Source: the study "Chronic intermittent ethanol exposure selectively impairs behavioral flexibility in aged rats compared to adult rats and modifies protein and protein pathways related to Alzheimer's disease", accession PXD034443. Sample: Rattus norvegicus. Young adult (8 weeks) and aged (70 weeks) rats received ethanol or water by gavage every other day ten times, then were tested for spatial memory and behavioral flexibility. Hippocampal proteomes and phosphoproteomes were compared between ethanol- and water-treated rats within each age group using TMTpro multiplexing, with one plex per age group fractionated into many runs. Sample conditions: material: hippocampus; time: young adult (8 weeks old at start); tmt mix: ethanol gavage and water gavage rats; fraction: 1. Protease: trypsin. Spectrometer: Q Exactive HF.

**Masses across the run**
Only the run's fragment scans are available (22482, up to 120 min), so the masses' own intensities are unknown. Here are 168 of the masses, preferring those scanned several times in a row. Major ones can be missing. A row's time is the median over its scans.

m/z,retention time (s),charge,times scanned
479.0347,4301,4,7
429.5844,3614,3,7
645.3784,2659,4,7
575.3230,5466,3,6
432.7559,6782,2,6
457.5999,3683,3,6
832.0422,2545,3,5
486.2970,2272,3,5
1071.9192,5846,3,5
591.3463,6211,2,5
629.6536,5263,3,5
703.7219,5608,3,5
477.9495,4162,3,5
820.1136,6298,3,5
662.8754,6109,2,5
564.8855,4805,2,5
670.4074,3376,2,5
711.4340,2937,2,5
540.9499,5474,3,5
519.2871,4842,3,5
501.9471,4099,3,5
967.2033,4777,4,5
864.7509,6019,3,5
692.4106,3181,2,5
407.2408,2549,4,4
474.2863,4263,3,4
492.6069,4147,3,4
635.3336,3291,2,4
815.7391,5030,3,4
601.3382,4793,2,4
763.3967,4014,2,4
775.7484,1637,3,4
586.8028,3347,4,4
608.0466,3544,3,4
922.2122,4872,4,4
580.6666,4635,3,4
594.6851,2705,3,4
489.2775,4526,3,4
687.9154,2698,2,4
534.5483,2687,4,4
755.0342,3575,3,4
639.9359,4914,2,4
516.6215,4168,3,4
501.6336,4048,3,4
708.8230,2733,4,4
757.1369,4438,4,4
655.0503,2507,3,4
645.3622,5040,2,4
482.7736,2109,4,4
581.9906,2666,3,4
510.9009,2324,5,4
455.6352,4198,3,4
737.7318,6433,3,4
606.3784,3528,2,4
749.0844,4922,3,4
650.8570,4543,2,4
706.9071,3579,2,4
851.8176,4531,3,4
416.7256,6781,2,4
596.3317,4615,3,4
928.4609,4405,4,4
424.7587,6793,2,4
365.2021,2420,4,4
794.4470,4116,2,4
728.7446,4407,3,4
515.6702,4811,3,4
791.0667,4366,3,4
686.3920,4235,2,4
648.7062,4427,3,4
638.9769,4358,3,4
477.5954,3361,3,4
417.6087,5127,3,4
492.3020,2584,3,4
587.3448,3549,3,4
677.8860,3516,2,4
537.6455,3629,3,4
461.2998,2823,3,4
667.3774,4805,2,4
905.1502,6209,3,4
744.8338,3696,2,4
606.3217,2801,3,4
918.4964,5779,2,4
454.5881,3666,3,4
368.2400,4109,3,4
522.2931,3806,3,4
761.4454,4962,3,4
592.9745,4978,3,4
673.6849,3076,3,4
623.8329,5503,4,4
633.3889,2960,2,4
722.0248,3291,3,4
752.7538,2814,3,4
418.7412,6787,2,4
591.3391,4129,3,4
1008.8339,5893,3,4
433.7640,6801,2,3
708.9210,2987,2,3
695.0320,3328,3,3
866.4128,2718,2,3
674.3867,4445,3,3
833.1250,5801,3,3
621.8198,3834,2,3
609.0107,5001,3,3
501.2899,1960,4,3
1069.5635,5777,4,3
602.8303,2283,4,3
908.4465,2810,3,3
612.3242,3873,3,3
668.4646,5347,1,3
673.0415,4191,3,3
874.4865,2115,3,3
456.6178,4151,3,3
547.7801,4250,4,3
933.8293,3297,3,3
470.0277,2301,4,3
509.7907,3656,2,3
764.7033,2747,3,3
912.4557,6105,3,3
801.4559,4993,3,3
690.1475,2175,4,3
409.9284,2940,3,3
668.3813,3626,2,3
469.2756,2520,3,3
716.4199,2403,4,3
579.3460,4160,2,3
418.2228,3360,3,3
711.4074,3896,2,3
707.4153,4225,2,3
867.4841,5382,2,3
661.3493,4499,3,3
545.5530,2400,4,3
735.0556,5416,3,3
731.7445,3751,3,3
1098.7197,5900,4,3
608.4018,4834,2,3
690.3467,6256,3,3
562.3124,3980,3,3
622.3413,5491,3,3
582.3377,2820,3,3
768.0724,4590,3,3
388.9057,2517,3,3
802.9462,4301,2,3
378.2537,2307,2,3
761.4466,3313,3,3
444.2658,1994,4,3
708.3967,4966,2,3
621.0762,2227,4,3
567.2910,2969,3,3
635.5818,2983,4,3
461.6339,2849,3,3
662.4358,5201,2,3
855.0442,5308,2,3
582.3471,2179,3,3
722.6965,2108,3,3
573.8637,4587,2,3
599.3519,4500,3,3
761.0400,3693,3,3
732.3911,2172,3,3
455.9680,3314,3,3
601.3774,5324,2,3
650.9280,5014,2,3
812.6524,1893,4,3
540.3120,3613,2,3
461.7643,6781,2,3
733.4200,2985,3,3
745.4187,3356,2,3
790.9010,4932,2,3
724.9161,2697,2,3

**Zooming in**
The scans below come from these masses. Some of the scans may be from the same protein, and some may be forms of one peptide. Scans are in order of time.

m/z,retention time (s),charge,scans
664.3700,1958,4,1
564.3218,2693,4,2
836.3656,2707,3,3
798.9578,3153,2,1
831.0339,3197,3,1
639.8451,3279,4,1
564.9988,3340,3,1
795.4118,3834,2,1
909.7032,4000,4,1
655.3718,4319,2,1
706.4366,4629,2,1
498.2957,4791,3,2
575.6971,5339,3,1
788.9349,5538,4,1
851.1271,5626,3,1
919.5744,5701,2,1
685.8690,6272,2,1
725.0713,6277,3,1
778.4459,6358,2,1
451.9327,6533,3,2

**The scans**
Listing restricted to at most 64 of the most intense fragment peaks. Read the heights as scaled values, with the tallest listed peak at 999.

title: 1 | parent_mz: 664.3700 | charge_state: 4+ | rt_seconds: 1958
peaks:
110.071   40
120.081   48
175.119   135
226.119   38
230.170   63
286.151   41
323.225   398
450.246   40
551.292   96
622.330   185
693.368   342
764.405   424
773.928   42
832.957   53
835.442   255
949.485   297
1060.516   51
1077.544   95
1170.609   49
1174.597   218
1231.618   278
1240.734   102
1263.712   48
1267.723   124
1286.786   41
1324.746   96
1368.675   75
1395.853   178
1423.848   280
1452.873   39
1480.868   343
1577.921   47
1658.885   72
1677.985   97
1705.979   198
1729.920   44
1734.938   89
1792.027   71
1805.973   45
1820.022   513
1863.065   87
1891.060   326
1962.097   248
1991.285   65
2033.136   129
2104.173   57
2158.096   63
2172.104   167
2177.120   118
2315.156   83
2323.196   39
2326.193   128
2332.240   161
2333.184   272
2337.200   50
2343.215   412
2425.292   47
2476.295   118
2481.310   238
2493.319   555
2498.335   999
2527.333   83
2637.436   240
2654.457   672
Peak assignments: none
Call: unassigned

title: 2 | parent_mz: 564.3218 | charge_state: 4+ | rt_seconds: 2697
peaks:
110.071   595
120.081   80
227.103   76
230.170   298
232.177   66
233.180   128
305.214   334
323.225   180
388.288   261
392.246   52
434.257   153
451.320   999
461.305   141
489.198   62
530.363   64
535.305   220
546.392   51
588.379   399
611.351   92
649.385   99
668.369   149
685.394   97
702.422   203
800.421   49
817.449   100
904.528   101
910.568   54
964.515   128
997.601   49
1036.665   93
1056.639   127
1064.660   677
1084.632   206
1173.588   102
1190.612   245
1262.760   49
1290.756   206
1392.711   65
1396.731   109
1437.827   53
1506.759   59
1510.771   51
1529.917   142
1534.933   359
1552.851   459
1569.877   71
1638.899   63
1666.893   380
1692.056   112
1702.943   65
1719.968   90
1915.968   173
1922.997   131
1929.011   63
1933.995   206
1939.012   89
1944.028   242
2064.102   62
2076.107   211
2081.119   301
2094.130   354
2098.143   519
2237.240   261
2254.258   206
Peak assignments: y1 (451.320), b4 (1064.660), immonium H (110.071), b8 (1552.851), y2 (588.379), b9 (1666.893), whole tag (305.214), y7 (1190.612), b2 (535.305), precursor (2254.258), b6 (1290.756), y3 (702.422), b1 (434.257), y5 (964.515), y7-NH3 (1173.588), y4 (817.449), y3-NH3 (685.394), a4 (1036.665), y9 (1719.968), immonium F (120.081), int PE (227.103), y9-NH3 (1702.943), int PK(+304.21) (530.363), a9 (1638.899), int PEFN(+0.98) (489.198), b7 (1437.827), y4-NH3 (800.421), a6 (1262.760)
Call: (+304.21)-ETPK(+304.21)PEFN(+0.98)NHK(+304.21) 0.95
Source protein: Ryanodine receptor 2 (Ryr2, B0LPN4)

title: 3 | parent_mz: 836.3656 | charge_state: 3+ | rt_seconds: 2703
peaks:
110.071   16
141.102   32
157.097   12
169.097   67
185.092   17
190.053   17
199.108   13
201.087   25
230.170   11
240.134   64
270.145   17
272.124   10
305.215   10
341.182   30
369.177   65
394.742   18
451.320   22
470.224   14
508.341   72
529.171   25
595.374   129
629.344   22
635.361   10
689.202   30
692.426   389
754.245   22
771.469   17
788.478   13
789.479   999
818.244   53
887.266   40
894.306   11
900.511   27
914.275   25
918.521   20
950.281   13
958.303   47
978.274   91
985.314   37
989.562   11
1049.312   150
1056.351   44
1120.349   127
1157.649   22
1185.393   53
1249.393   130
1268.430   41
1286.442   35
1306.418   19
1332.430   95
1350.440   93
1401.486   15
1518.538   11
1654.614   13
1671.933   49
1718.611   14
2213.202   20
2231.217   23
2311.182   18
Peak assignments: y5 (789.479), y4 (692.426), b8 (1049.312), b10 (1249.393), y3 (595.374), b9 (1120.349), b11-H2O (1332.430), b11 (1350.440), b7 (978.274), y2 (508.341), int PA (169.097), int PAAE (369.177), int PAA (240.134), b10-CH4SO (1185.393), b6 (818.244), b9-CH4SO (1056.351), b8-CH4SO (985.314), b11-CH4SO (1286.442), int PA-CO (141.102), int TPAA (341.182), b5 (689.202), y6-H2O (900.511), b7-CH4SO (914.275), b4 (529.171), int AE (201.087), y1 (451.320), y9 (1157.649), b6-CH4SO (754.245), y6 (918.521), y5-H2O (771.469), b1 (190.053), int PS (185.092), int TPA (270.145), immonium H (110.071), b15 (1718.611), b15-CH4SO (1654.614), int TP (199.108), a7 (950.281), int PS-CO (157.097), b13 (1518.538), y7 (989.562), int AAE (272.124), whole tag (305.215)
Call: (+42.01)-M(+15.99)DSHC(+57.02)EC(+57.02)AAETPAAEPPSGK(+304.21) 0.99
Source protein: APC membrane recruitment protein 2 (Amer2, A0A0G2JWK6)

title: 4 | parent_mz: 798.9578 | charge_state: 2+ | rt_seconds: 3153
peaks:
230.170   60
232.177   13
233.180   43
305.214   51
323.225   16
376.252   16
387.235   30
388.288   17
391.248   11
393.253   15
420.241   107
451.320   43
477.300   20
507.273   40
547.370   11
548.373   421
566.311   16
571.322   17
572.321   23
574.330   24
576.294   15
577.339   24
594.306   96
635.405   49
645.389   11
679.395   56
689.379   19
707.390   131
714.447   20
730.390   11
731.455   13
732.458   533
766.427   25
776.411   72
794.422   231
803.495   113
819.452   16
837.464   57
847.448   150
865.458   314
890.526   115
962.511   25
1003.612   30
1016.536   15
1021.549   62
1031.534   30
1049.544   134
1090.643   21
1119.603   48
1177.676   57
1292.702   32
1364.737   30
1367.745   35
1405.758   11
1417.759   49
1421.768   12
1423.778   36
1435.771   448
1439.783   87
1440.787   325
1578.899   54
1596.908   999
Peak assignments: precursor (1596.908), y4 (732.458), y2 (548.373), b6 (865.458), b5 (794.422), b6-H2O (847.448), b8 (1049.544), b4 (707.390), y6 (890.526), y5 (803.495), b1 (420.241), b3 (594.306), b5-H2O (776.411), a8 (1021.549), y9 (1177.676), a6 (837.464), a4 (679.395), whole tag (305.214), y3 (635.405), y1 (451.320), b2 (507.273), y7 (1003.612), b8-H2O (1031.534), a5 (766.427), b7 (962.511), y8 (1090.643), y4-H2O (714.447), b4-H2O (689.379), a3 (566.311), b3-H2O (576.294)
Call: (+304.21)-DSSLSAPSPK(+304.21) 0.99
Source protein: Anillin, actin binding protein (Anln, A0A8I6AE50)

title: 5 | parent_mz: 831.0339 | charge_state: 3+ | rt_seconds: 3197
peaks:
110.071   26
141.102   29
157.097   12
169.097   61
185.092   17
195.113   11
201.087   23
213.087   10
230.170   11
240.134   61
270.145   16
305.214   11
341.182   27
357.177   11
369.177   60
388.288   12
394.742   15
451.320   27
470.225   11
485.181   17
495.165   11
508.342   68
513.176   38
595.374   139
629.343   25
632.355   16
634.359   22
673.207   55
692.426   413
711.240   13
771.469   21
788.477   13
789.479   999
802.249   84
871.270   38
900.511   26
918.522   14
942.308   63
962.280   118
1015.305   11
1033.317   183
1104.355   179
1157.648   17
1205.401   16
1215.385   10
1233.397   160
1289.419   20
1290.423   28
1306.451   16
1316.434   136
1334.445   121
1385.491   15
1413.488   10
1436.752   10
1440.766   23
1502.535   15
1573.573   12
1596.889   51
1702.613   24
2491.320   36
Compared with scan 3, the neutral mass is about 16.00 Da lighter. Recurring here: that scan's y1, y2, y3, y4, y5, y6 and y9. Moved by the same mass: that scan's b4 to 513.176, b5 to 673.207, b6 to 802.249, b7 to 962.280, b8 to 1033.317.
Peak assignments: y5 (789.479), y4 (692.426), b8 (1033.317), b9 (1104.355), b10 (1233.397), y3 (595.374), b11-H2O (1316.434), b11 (1334.445), b7 (962.280), b6 (802.249), y2 (508.342), int PAA (240.134), int PA (169.097), int PAAE (369.177), b5 (673.207), b4 (513.176), int PA-CO (141.102), int TPAA (341.182), y1 (451.320), y6-H2O (900.511), immonium H (110.071), b15 (1702.613), int AE (201.087), y12-H2O (1440.766), y5-H2O (771.469), y9 (1157.648), a4 (485.181), int PS (185.092), a11 (1306.451), a10 (1205.401), int TPA (270.145), b13 (1502.535), y6 (918.522), int PS-CO (157.097), b14 (1573.573), whole tag (305.214), b8-H2O (1015.305), int PP (195.113), b4-H2O (495.165), b12-H2O (1413.488), b10-H2O (1215.385)
Call: (+42.01)-MDSHC(+57.02)EC(+57.02)AAETPAAEPPSGK(+304.21) 0.99
Source protein: APC membrane recruitment protein 2 (Amer2, A0A0G2JWK6)

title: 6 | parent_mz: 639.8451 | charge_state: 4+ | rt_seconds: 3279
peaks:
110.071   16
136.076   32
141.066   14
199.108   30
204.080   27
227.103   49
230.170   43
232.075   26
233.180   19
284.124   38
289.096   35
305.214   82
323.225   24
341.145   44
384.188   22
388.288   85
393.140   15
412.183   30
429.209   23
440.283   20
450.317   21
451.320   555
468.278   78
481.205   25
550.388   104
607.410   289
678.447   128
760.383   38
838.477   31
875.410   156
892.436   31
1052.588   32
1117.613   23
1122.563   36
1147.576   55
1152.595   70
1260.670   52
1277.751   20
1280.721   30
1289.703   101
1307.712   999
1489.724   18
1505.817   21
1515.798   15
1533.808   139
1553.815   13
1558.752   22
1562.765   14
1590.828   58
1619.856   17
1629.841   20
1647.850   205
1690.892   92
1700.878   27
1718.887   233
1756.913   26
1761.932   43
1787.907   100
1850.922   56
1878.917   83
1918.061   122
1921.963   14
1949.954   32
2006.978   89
Peak assignments: b5 (1307.712), y1 (451.320), y3 (607.410), b10 (1718.887), b9 (1647.850), b4 (875.410), b7 (1533.808), y4 (678.447), y2 (550.388), b5-H2O (1289.703), a10 (1690.892), b13 (2006.978), b11 (1878.917), whole tag (305.214), b1 (468.278), y9 (1152.595), b8 (1590.828), a11 (1850.922), int PE (227.103), int PEGG (341.145), b3 (760.383), int PEG (284.124), int GAC(+57.02) (289.096), immonium Y (136.076), b12 (1949.954), y5 (838.477), int PE-CO (199.108), int PEGGA (412.183), b10-H2O (1700.878), int AC(+57.02)-CO (204.080), int AC(+57.02) (232.075), a7 (1505.817), a1 (440.283), b9-H2O (1629.841), a9 (1619.856), b7-H2O (1515.798), a12 (1921.963)
Call: (+304.21)-YYEDK(+304.21)PEGGAC(+57.02)AGVK(+304.21) 0.99
Source protein: Cytochrome c oxidase assembly factor 5 (Coa5, A0ABK0LRY3)

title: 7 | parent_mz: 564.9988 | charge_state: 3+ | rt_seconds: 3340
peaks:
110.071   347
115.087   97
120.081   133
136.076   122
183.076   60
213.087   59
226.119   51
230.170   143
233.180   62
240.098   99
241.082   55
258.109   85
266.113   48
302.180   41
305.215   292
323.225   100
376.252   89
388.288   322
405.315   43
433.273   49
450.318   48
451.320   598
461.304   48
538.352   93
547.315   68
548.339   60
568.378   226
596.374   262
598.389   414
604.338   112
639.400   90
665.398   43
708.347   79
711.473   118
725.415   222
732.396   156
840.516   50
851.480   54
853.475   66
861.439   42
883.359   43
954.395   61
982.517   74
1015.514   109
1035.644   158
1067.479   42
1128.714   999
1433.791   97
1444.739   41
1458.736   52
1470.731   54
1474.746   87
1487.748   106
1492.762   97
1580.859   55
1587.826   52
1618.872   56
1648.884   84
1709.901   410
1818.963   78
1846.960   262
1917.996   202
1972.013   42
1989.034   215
Peak assignments: y1 (451.320), y2 (598.389), whole tag (305.215), b2 (596.374), a2 (568.378), b3 (725.415), immonium F (120.081), immonium Y (136.076), y3 (711.473), b5 (982.517), b4 (853.475), y4 (840.516), a1 (405.315)
Call: K(+304.21)YEQELFK(+304.21) 0.90
Source protein: Ryanodine receptor 2 (Ryr2, B0LPN4)

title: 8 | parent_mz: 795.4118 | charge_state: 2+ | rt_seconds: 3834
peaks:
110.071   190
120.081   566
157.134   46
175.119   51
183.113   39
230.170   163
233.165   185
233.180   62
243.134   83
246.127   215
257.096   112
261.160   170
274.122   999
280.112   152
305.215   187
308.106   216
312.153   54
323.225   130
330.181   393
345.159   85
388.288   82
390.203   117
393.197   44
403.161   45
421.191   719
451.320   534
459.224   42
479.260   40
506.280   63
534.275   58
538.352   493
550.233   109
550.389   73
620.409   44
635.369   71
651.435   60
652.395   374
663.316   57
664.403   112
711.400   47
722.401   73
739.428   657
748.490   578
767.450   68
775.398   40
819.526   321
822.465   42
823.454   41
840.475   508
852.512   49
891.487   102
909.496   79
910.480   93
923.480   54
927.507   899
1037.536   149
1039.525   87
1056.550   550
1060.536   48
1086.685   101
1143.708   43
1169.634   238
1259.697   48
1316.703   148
Peak assignments: b2 (274.122), y6 (927.507), b3 (421.191), y4 (739.428), immonium F (120.081), y7 (1056.550), y1 (451.320), y5 (840.475), y2 (538.352), y3 (652.395), y8 (1169.634), int C(+57.02)F (308.106), a2 (246.127), whole tag (305.215), int FL-CO (233.165), int FL (261.160), int C(+57.02)F-CO (280.112), y9 (1316.703), int FLE (390.203), int C(+57.02)FLE (550.233), y6-NH3 (910.480), y7-NH3 (1039.525), int LE (243.134), y6-H2O (909.496), y4-NH3 (722.401), y3-NH3 (635.369), a4 (506.280), b4 (534.275), b5 (663.316), a3 (393.197), y5-H2O (822.465), y5-NH3 (823.454)
Call: LC(+57.02)FLESTSNSK(+304.21) 0.99
Source protein: Ryanodine receptor 2 (Ryr2, B0LPN4)

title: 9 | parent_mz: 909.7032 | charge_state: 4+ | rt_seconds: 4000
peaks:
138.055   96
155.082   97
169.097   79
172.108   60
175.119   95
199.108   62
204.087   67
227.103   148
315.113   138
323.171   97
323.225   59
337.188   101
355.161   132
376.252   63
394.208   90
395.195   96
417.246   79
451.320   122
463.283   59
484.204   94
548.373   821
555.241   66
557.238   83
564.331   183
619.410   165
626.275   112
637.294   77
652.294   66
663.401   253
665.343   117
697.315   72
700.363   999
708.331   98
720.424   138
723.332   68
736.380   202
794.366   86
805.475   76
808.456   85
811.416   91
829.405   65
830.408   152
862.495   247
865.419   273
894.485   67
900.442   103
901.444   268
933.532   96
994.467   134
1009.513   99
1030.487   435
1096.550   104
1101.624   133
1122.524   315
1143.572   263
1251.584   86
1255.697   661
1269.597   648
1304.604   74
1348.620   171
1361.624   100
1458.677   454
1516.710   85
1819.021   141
Peak assignments: none
Call: no peptide assigned
Part of the spectrum fits: (+304.21)-ASTVGSSDSGDPGC(+57.02)LEAEPGELER [z=3] - y1 (175.119), y3 (417.246), b2 (463.283), b3 (564.331), b4 (663.401), y6 (700.363), b5 (720.424), y7 (829.405), b7 (894.485), y8 (900.442), b8 (1009.513), b9 (1096.550)

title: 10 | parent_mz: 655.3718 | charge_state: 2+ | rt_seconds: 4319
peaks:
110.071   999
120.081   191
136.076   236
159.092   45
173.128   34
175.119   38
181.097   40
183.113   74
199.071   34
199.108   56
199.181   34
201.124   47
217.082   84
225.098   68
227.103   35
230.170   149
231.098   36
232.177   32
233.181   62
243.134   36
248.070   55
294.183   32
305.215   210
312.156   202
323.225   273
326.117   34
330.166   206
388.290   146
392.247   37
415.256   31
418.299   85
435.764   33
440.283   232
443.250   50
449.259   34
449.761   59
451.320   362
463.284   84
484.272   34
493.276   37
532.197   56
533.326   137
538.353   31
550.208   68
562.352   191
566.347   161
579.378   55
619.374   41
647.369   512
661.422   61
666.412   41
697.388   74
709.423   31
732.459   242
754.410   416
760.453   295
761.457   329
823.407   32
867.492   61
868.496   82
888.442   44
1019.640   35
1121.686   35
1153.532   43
Peak assignments: y4 (754.410), y1 (451.320), whole tag (305.215), b3 (330.166), b3-H2O (312.156), y2 (566.347), b2-H2O (183.113), y3 (697.388), y5 (867.492), b4 (443.250), b2 (201.124), a2 (173.128), a4 (415.256)
Call: ISELLGMDK(+304.21) 0.99
Source protein: Ryanodine receptor 2 (Ryr2, B0LPN4)

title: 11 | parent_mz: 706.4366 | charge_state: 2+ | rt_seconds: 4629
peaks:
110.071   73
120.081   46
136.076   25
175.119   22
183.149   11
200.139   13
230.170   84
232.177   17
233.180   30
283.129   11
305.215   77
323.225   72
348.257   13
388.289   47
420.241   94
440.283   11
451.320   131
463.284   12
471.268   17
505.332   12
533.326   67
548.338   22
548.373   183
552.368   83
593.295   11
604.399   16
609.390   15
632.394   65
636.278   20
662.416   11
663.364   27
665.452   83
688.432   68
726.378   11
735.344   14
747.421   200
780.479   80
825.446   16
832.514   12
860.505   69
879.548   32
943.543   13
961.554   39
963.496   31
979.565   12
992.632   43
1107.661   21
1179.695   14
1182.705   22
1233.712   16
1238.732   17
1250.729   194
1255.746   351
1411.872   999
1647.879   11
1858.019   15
Peak assignments: precursor (1411.872), b4 (747.421), y1 (451.320), b1 (420.241), y2 (552.368), y3 (665.452), y4 (780.479), whole tag (305.215), b5 (860.505), b2 (533.326), b3 (632.394), y6 (992.632), b6 (961.554), y5 (879.548), a3 (604.399), b6-H2O (943.543), a5 (832.514), a2 (505.332)
Call: (+304.21)-DLVDITK(+304.21) 0.99
Source protein: General transcription factor IIF subunit 2 (Gtf2f2, Q01750)

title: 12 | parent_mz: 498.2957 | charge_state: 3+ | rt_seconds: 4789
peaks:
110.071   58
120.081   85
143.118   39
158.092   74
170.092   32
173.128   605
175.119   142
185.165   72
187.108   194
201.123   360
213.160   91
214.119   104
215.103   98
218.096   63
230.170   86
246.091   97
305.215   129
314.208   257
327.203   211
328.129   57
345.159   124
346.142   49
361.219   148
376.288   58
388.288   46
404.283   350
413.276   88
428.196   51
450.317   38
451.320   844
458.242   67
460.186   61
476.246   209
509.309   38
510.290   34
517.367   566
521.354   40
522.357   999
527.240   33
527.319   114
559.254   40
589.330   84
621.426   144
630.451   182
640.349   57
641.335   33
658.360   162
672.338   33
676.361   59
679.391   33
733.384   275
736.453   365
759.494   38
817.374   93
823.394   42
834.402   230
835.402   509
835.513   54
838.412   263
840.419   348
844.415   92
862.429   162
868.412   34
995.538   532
Peak assignments: y2 (522.357), y1 (451.320), a2 (173.128), y4 (736.453), b2 (201.123), b3 (314.208), int IVN (327.203), b6 (658.360), y3 (621.426), whole tag (305.215), int VNM (345.159), b5 (527.319), b4 (413.276), int IVNM (458.242), int NMVD (460.186), b6-H2O (640.349), int MVD (346.142), b5-H2O (509.309), b5-NH3 (510.290), b6-NH3 (641.335)
Call: TVIVNMVDVAK(+304.21) 0.99
Source protein: Eukaryotic translation initiation factor 5 (Eif5, Q07205)

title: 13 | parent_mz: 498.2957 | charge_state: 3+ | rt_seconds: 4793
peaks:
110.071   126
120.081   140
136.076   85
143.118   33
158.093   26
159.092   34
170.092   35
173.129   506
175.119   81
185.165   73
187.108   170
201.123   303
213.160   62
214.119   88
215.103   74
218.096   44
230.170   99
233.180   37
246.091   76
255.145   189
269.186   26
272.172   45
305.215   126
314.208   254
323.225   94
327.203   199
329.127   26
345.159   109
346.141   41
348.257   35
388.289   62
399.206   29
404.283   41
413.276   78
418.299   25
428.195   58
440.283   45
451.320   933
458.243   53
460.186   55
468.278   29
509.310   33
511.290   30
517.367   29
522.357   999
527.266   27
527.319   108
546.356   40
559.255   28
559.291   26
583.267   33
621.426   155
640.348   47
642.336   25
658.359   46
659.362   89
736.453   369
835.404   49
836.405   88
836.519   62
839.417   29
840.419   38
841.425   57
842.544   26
The same precursor as scan 12 and at about the same time. The peaks in common include scan 12's b3, b4, b5, b6, y1, y2, y3 and y4.
Peak assignments: y2 (522.357), y1 (451.320), a2 (173.129), y4 (736.453), b2 (201.123), b3 (314.208), int IVN (327.203), int VD-CO (187.108), y3 (621.426), whole tag (305.215), int VNM (345.159), b5 (527.319), int VN (214.119), b4 (413.276), int NM (246.091), int VD (215.103), int VI-CO (185.165), int VI (213.160), int NMVD (460.186), int IVNM (458.243), b6-H2O (640.348), b6 (658.359), int NM-CO (218.096), int MVD (346.141), b5-H2O (509.310)
Call: TVIVNMVDVAK(+304.21) 0.99
Source protein: Eukaryotic translation initiation factor 5 (Eif5, Q07205)

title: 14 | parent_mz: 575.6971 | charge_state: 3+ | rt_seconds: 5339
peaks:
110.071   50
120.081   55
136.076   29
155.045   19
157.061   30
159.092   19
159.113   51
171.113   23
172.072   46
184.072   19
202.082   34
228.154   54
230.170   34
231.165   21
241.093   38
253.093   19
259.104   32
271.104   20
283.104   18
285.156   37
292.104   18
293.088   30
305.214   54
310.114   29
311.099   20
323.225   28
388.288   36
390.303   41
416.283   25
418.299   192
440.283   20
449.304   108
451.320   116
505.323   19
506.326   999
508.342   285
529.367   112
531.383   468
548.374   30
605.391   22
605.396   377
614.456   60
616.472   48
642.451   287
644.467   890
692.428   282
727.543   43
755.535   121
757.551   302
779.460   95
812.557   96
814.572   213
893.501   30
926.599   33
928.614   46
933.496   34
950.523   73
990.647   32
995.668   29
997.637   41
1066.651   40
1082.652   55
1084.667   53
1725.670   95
Peak assignments: none
Call: unassigned

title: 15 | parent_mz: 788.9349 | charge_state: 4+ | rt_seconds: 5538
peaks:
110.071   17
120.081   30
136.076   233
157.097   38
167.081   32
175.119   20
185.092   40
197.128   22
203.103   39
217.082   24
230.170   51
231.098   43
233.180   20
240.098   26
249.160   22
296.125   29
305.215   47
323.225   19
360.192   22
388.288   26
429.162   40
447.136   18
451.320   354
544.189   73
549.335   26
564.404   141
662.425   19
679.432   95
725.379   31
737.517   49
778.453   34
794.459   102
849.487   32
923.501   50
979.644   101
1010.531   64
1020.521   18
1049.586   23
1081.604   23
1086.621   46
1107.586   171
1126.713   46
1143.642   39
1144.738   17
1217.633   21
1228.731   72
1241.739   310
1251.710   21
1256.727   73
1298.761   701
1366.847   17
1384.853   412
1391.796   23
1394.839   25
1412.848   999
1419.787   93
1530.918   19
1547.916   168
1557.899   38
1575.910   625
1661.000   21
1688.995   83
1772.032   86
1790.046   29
Peak assignments: b6 (1298.761), y1 (451.320), b5 (1241.739), immonium Y (136.076), y7 (1107.586), y2 (564.404), y4 (794.459), b3 (979.644), y3 (679.432), int PSEDD (544.189), y6 (1010.531), y5 (923.501), b1 (737.517), whole tag (305.215), b4 (1126.713), int TE (231.098), int PS (185.092), int PSED (429.162), int TE-CO (203.103), int PS-CO (157.097), int PS-H2O (167.081), immonium F (120.081), int SE (217.082), y8-H2O (1217.633), int SEDD (447.136)
Call: (+304.21)-K(+304.21)LEFDGLYITEQPSEDDIK(+304.21) 0.99
Source protein: Ryanodine receptor 2 (Ryr2, B0LPN4)

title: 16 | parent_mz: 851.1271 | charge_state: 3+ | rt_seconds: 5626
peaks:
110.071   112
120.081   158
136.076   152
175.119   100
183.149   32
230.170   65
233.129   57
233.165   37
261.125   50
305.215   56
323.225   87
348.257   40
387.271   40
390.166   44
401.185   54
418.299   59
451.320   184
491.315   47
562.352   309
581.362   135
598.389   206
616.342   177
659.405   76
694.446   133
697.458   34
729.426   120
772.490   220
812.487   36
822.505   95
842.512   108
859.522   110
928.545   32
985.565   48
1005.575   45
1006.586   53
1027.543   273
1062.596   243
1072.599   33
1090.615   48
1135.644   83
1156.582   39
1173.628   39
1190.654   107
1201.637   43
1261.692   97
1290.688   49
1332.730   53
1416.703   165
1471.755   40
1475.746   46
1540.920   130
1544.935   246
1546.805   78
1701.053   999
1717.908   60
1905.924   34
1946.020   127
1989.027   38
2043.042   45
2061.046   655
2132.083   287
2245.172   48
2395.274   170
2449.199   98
Peak assignments: y21 (2061.046), b3 (562.352), y10 (1062.596), b5 (772.490), y6 (616.342), immonium Y (136.076), y7 (729.426), b6 (859.522), y8 (842.512), y11 (1190.654), y1 (175.119), y12 (1261.692), b14 (1546.805), b4 (659.405), whole tag (305.215), y13 (1332.730), y9 isotope (1006.586), b11 (1290.688), b8-H2O (985.565), b9 (1090.615), b2 (491.315), y21-H2O (2043.042), y9 (1005.575), b10-H2O (1201.637), y3 (387.271), y11-NH3 (1173.628), b9-H2O (1072.599), b7-H2O (928.545)
Call: (+304.21)-SVAPISSGSEAAQGYLIGGDVLR 0.99
Source protein: Ryanodine receptor 2 (Ryr2, B0LPN4)

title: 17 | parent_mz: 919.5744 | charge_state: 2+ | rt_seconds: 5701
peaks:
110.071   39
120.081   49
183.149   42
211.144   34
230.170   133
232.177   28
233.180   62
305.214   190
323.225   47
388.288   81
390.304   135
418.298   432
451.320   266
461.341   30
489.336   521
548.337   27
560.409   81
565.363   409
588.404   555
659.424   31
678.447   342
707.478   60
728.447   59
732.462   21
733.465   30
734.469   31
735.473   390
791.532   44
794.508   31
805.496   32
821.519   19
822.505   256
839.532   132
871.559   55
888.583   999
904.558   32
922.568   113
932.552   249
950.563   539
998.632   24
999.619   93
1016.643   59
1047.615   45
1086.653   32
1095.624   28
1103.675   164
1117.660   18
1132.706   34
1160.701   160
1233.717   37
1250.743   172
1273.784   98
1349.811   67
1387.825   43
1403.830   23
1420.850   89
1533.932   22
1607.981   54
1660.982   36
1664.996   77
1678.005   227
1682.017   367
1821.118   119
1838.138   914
Peak assignments: y5 (888.583), precursor (1838.138), b3 (588.404), b6 (950.563), b2 (489.336), b1 (418.298), y2 (565.363), b4 (735.473), y3 (678.447), y1 (451.320), b5 (822.505), b6-H2O (932.552), whole tag (305.214), y8 (1250.743), y7 (1103.675), b8 (1160.701), a1 (390.304), a6 (922.568), b9 (1273.784), y6-NH3 (999.619), y10 (1420.850), a3 (560.409), y9 (1349.811), a4 (707.478), y6 (1016.643), y5-NH3 (871.559), immonium F (120.081), b7 (1047.615), y4 (791.532), b10 (1387.825), int PI-CO (183.149), y8-NH3 (1233.717), a8 (1132.706), int PI (211.144), y7-NH3 (1086.653), a5 (794.508), a2 (461.341), y2-NH3 (548.337), y10-NH3 (1403.830)
Call: (+304.21)-LAVFSQPIINK(+304.21) 0.99
Source protein: Ryanodine receptor 2 (Ryr2, B0LPN4)

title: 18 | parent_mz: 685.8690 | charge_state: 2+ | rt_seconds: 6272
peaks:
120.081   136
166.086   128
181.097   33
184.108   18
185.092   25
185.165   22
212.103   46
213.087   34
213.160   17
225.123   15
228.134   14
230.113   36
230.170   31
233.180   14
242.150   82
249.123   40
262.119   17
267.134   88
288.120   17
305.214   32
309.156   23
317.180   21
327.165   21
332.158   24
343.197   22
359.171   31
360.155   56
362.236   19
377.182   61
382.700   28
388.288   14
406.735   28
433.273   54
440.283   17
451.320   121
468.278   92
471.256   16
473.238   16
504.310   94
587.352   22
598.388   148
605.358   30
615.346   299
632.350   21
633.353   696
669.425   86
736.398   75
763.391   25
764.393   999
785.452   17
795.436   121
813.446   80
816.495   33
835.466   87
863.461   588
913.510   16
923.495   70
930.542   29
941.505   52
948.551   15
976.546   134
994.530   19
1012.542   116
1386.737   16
Peak assignments: b5 (764.393), b4 (633.353), b6 (863.461), b4-H2O (615.346), immonium F (120.081), b7 (976.546), y1 (166.086), b3 (504.310), y2 (267.134), a6 (835.466), int LQ (242.150), a5 (736.398), y3-H2O (377.182), b2 (433.273), int QT-H2O (212.103), y2-H2O (249.123), int QT (230.113), whole tag (305.214), a4 (605.358), int VL-CO (185.165), int LQT (343.197), b1 (362.236), int VL (213.160), a7 (948.551)
Call: (+304.21)-GAAEMVLQTF 0.99
Source protein: Ryanodine receptor 2 (Ryr2, B0LPN4)

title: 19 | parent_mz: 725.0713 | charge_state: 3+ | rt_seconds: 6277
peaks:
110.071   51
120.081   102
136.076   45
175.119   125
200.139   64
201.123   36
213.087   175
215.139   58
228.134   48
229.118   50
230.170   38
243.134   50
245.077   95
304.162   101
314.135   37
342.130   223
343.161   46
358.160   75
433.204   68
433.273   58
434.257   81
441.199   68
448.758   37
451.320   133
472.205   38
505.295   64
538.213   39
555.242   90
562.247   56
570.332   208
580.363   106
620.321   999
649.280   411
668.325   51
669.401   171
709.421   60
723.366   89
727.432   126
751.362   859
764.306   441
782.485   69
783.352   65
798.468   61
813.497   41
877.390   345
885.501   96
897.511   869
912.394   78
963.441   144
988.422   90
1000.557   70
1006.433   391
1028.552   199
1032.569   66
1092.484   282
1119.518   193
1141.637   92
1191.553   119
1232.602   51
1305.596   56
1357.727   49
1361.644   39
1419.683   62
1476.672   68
Peak assignments: b5 (897.511), b2 (570.332), b6 (1028.552), b3 (669.401), y1 (451.320), y3 (727.432), y2 (580.363), immonium F (120.081), y5 (885.501), b7 (1141.637), a6 (1000.557), b4 (782.485), y6 (1032.569), y4 (798.468), y3-H2O (709.421), b1 (433.273), immonium H (110.071), b9-H2O (1357.727)
Call: (+304.21)-QHVLDMLFSAFEK(+304.21) 0.99
Source protein: General transcription factor IIF subunit 2 (Gtf2f2, Q01750)

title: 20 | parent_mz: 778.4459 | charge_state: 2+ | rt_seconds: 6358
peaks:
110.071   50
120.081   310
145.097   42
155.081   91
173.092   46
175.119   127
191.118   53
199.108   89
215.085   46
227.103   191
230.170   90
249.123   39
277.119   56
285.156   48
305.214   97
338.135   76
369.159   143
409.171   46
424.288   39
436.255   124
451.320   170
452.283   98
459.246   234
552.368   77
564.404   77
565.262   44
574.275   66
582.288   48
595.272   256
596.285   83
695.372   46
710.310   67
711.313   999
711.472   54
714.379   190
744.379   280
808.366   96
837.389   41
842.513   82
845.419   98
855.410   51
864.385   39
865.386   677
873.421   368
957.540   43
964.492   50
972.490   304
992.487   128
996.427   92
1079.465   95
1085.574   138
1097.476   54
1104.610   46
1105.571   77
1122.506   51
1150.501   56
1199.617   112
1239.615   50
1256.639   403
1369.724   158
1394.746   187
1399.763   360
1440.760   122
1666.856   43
Peak assignments: immonium F (120.081), b3 (714.379), y1 (451.320), b5 (992.487), b4 (845.419), b1 (452.283), whole tag (305.214), y4 (842.513), b6 (1105.571), y2 (564.404), y3 (711.472), a5 (964.492), y6 (1104.610), y5 (957.540), a1 (424.288)
Call: (+304.21)-FFDMFLK(+304.21) 0.99
Source protein: Ryanodine receptor 2 (Ryr2, B0LPN4) (or a close relative)

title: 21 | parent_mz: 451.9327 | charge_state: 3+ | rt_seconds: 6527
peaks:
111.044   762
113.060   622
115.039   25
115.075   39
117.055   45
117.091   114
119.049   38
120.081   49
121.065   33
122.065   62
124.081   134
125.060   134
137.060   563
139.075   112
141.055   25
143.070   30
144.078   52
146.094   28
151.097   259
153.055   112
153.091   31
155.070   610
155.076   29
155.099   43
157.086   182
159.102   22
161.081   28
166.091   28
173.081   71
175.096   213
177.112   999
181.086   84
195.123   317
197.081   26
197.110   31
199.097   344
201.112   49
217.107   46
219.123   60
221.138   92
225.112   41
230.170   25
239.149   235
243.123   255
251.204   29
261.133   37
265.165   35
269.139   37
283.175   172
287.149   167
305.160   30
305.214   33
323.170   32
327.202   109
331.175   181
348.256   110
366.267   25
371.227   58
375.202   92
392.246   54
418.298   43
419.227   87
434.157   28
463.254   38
Peak assignments: none
Call: unassigned

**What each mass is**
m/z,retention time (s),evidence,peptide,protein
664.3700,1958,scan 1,not assigned,-
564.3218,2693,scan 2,(+304.21)-ETPK(+304.21)PEFN(+0.98)NHK(+304.21),Ryr2
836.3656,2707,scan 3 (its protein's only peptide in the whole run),(+42.01)-M(+15.99)DSHC(+57.02)EC(+57.02)AAETPAAEPPSGK(+304.21),Amer2 (rests on one peptide)
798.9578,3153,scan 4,(+304.21)-DSSLSAPSPK(+304.21),Anln
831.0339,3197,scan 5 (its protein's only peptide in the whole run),(+42.01)-MDSHC(+57.02)EC(+57.02)AAETPAAEPPSGK(+304.21),Amer2 (rests on one peptide)
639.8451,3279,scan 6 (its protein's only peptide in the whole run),(+304.21)-YYEDK(+304.21)PEGGAC(+57.02)AGVK(+304.21),Coa5 (rests on one peptide)
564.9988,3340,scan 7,K(+304.21)YEQELFK(+304.21),Ryr2
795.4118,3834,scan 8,LC(+57.02)FLESTSNSK(+304.21),Ryr2
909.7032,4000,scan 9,not assigned,-
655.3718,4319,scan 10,ISELLGMDK(+304.21),Ryr2
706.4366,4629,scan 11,(+304.21)-DLVDITK(+304.21),Gtf2f2
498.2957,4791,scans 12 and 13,TVIVNMVDVAK(+304.21),Eif5
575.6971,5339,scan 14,not assigned,-
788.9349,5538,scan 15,(+304.21)-K(+304.21)LEFDGLYITEQPSEDDIK(+304.21),Ryr2
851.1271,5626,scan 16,(+304.21)-SVAPISSGSEAAQGYLIGGDVLR,Ryr2
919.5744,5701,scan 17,(+304.21)-LAVFSQPIINK(+304.21),Ryr2
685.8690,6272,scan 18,(+304.21)-GAAEMVLQTF,Ryr2
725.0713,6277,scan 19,(+304.21)-QHVLDMLFSAFEK(+304.21),Gtf2f2
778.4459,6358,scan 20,(+304.21)-FFDMFLK(+304.21),Ryr2 (or a close relative)
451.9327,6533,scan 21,not assigned,-

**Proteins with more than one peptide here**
- Scans 2, 7, 8, 10, 15, 16, 17, 18 and 20: 9 peptides of Ryanodine receptor 2 (Ryr2, B0LPN4). These scans cover residues 46-56, 206-228, 1357-1367, 2648-2655, 3291-3301, 3723-3732, 4004-4010, 4597-4615 and 4654-4662 of its 4955 residues. 1 of the peptides could also come from a close relative.
- Scans 11 and 19: 2 peptides of General transcription factor IIF subunit 2 (Gtf2f2, Q01750). These scans cover residues 181-193 and 201-207 of its 249 residues.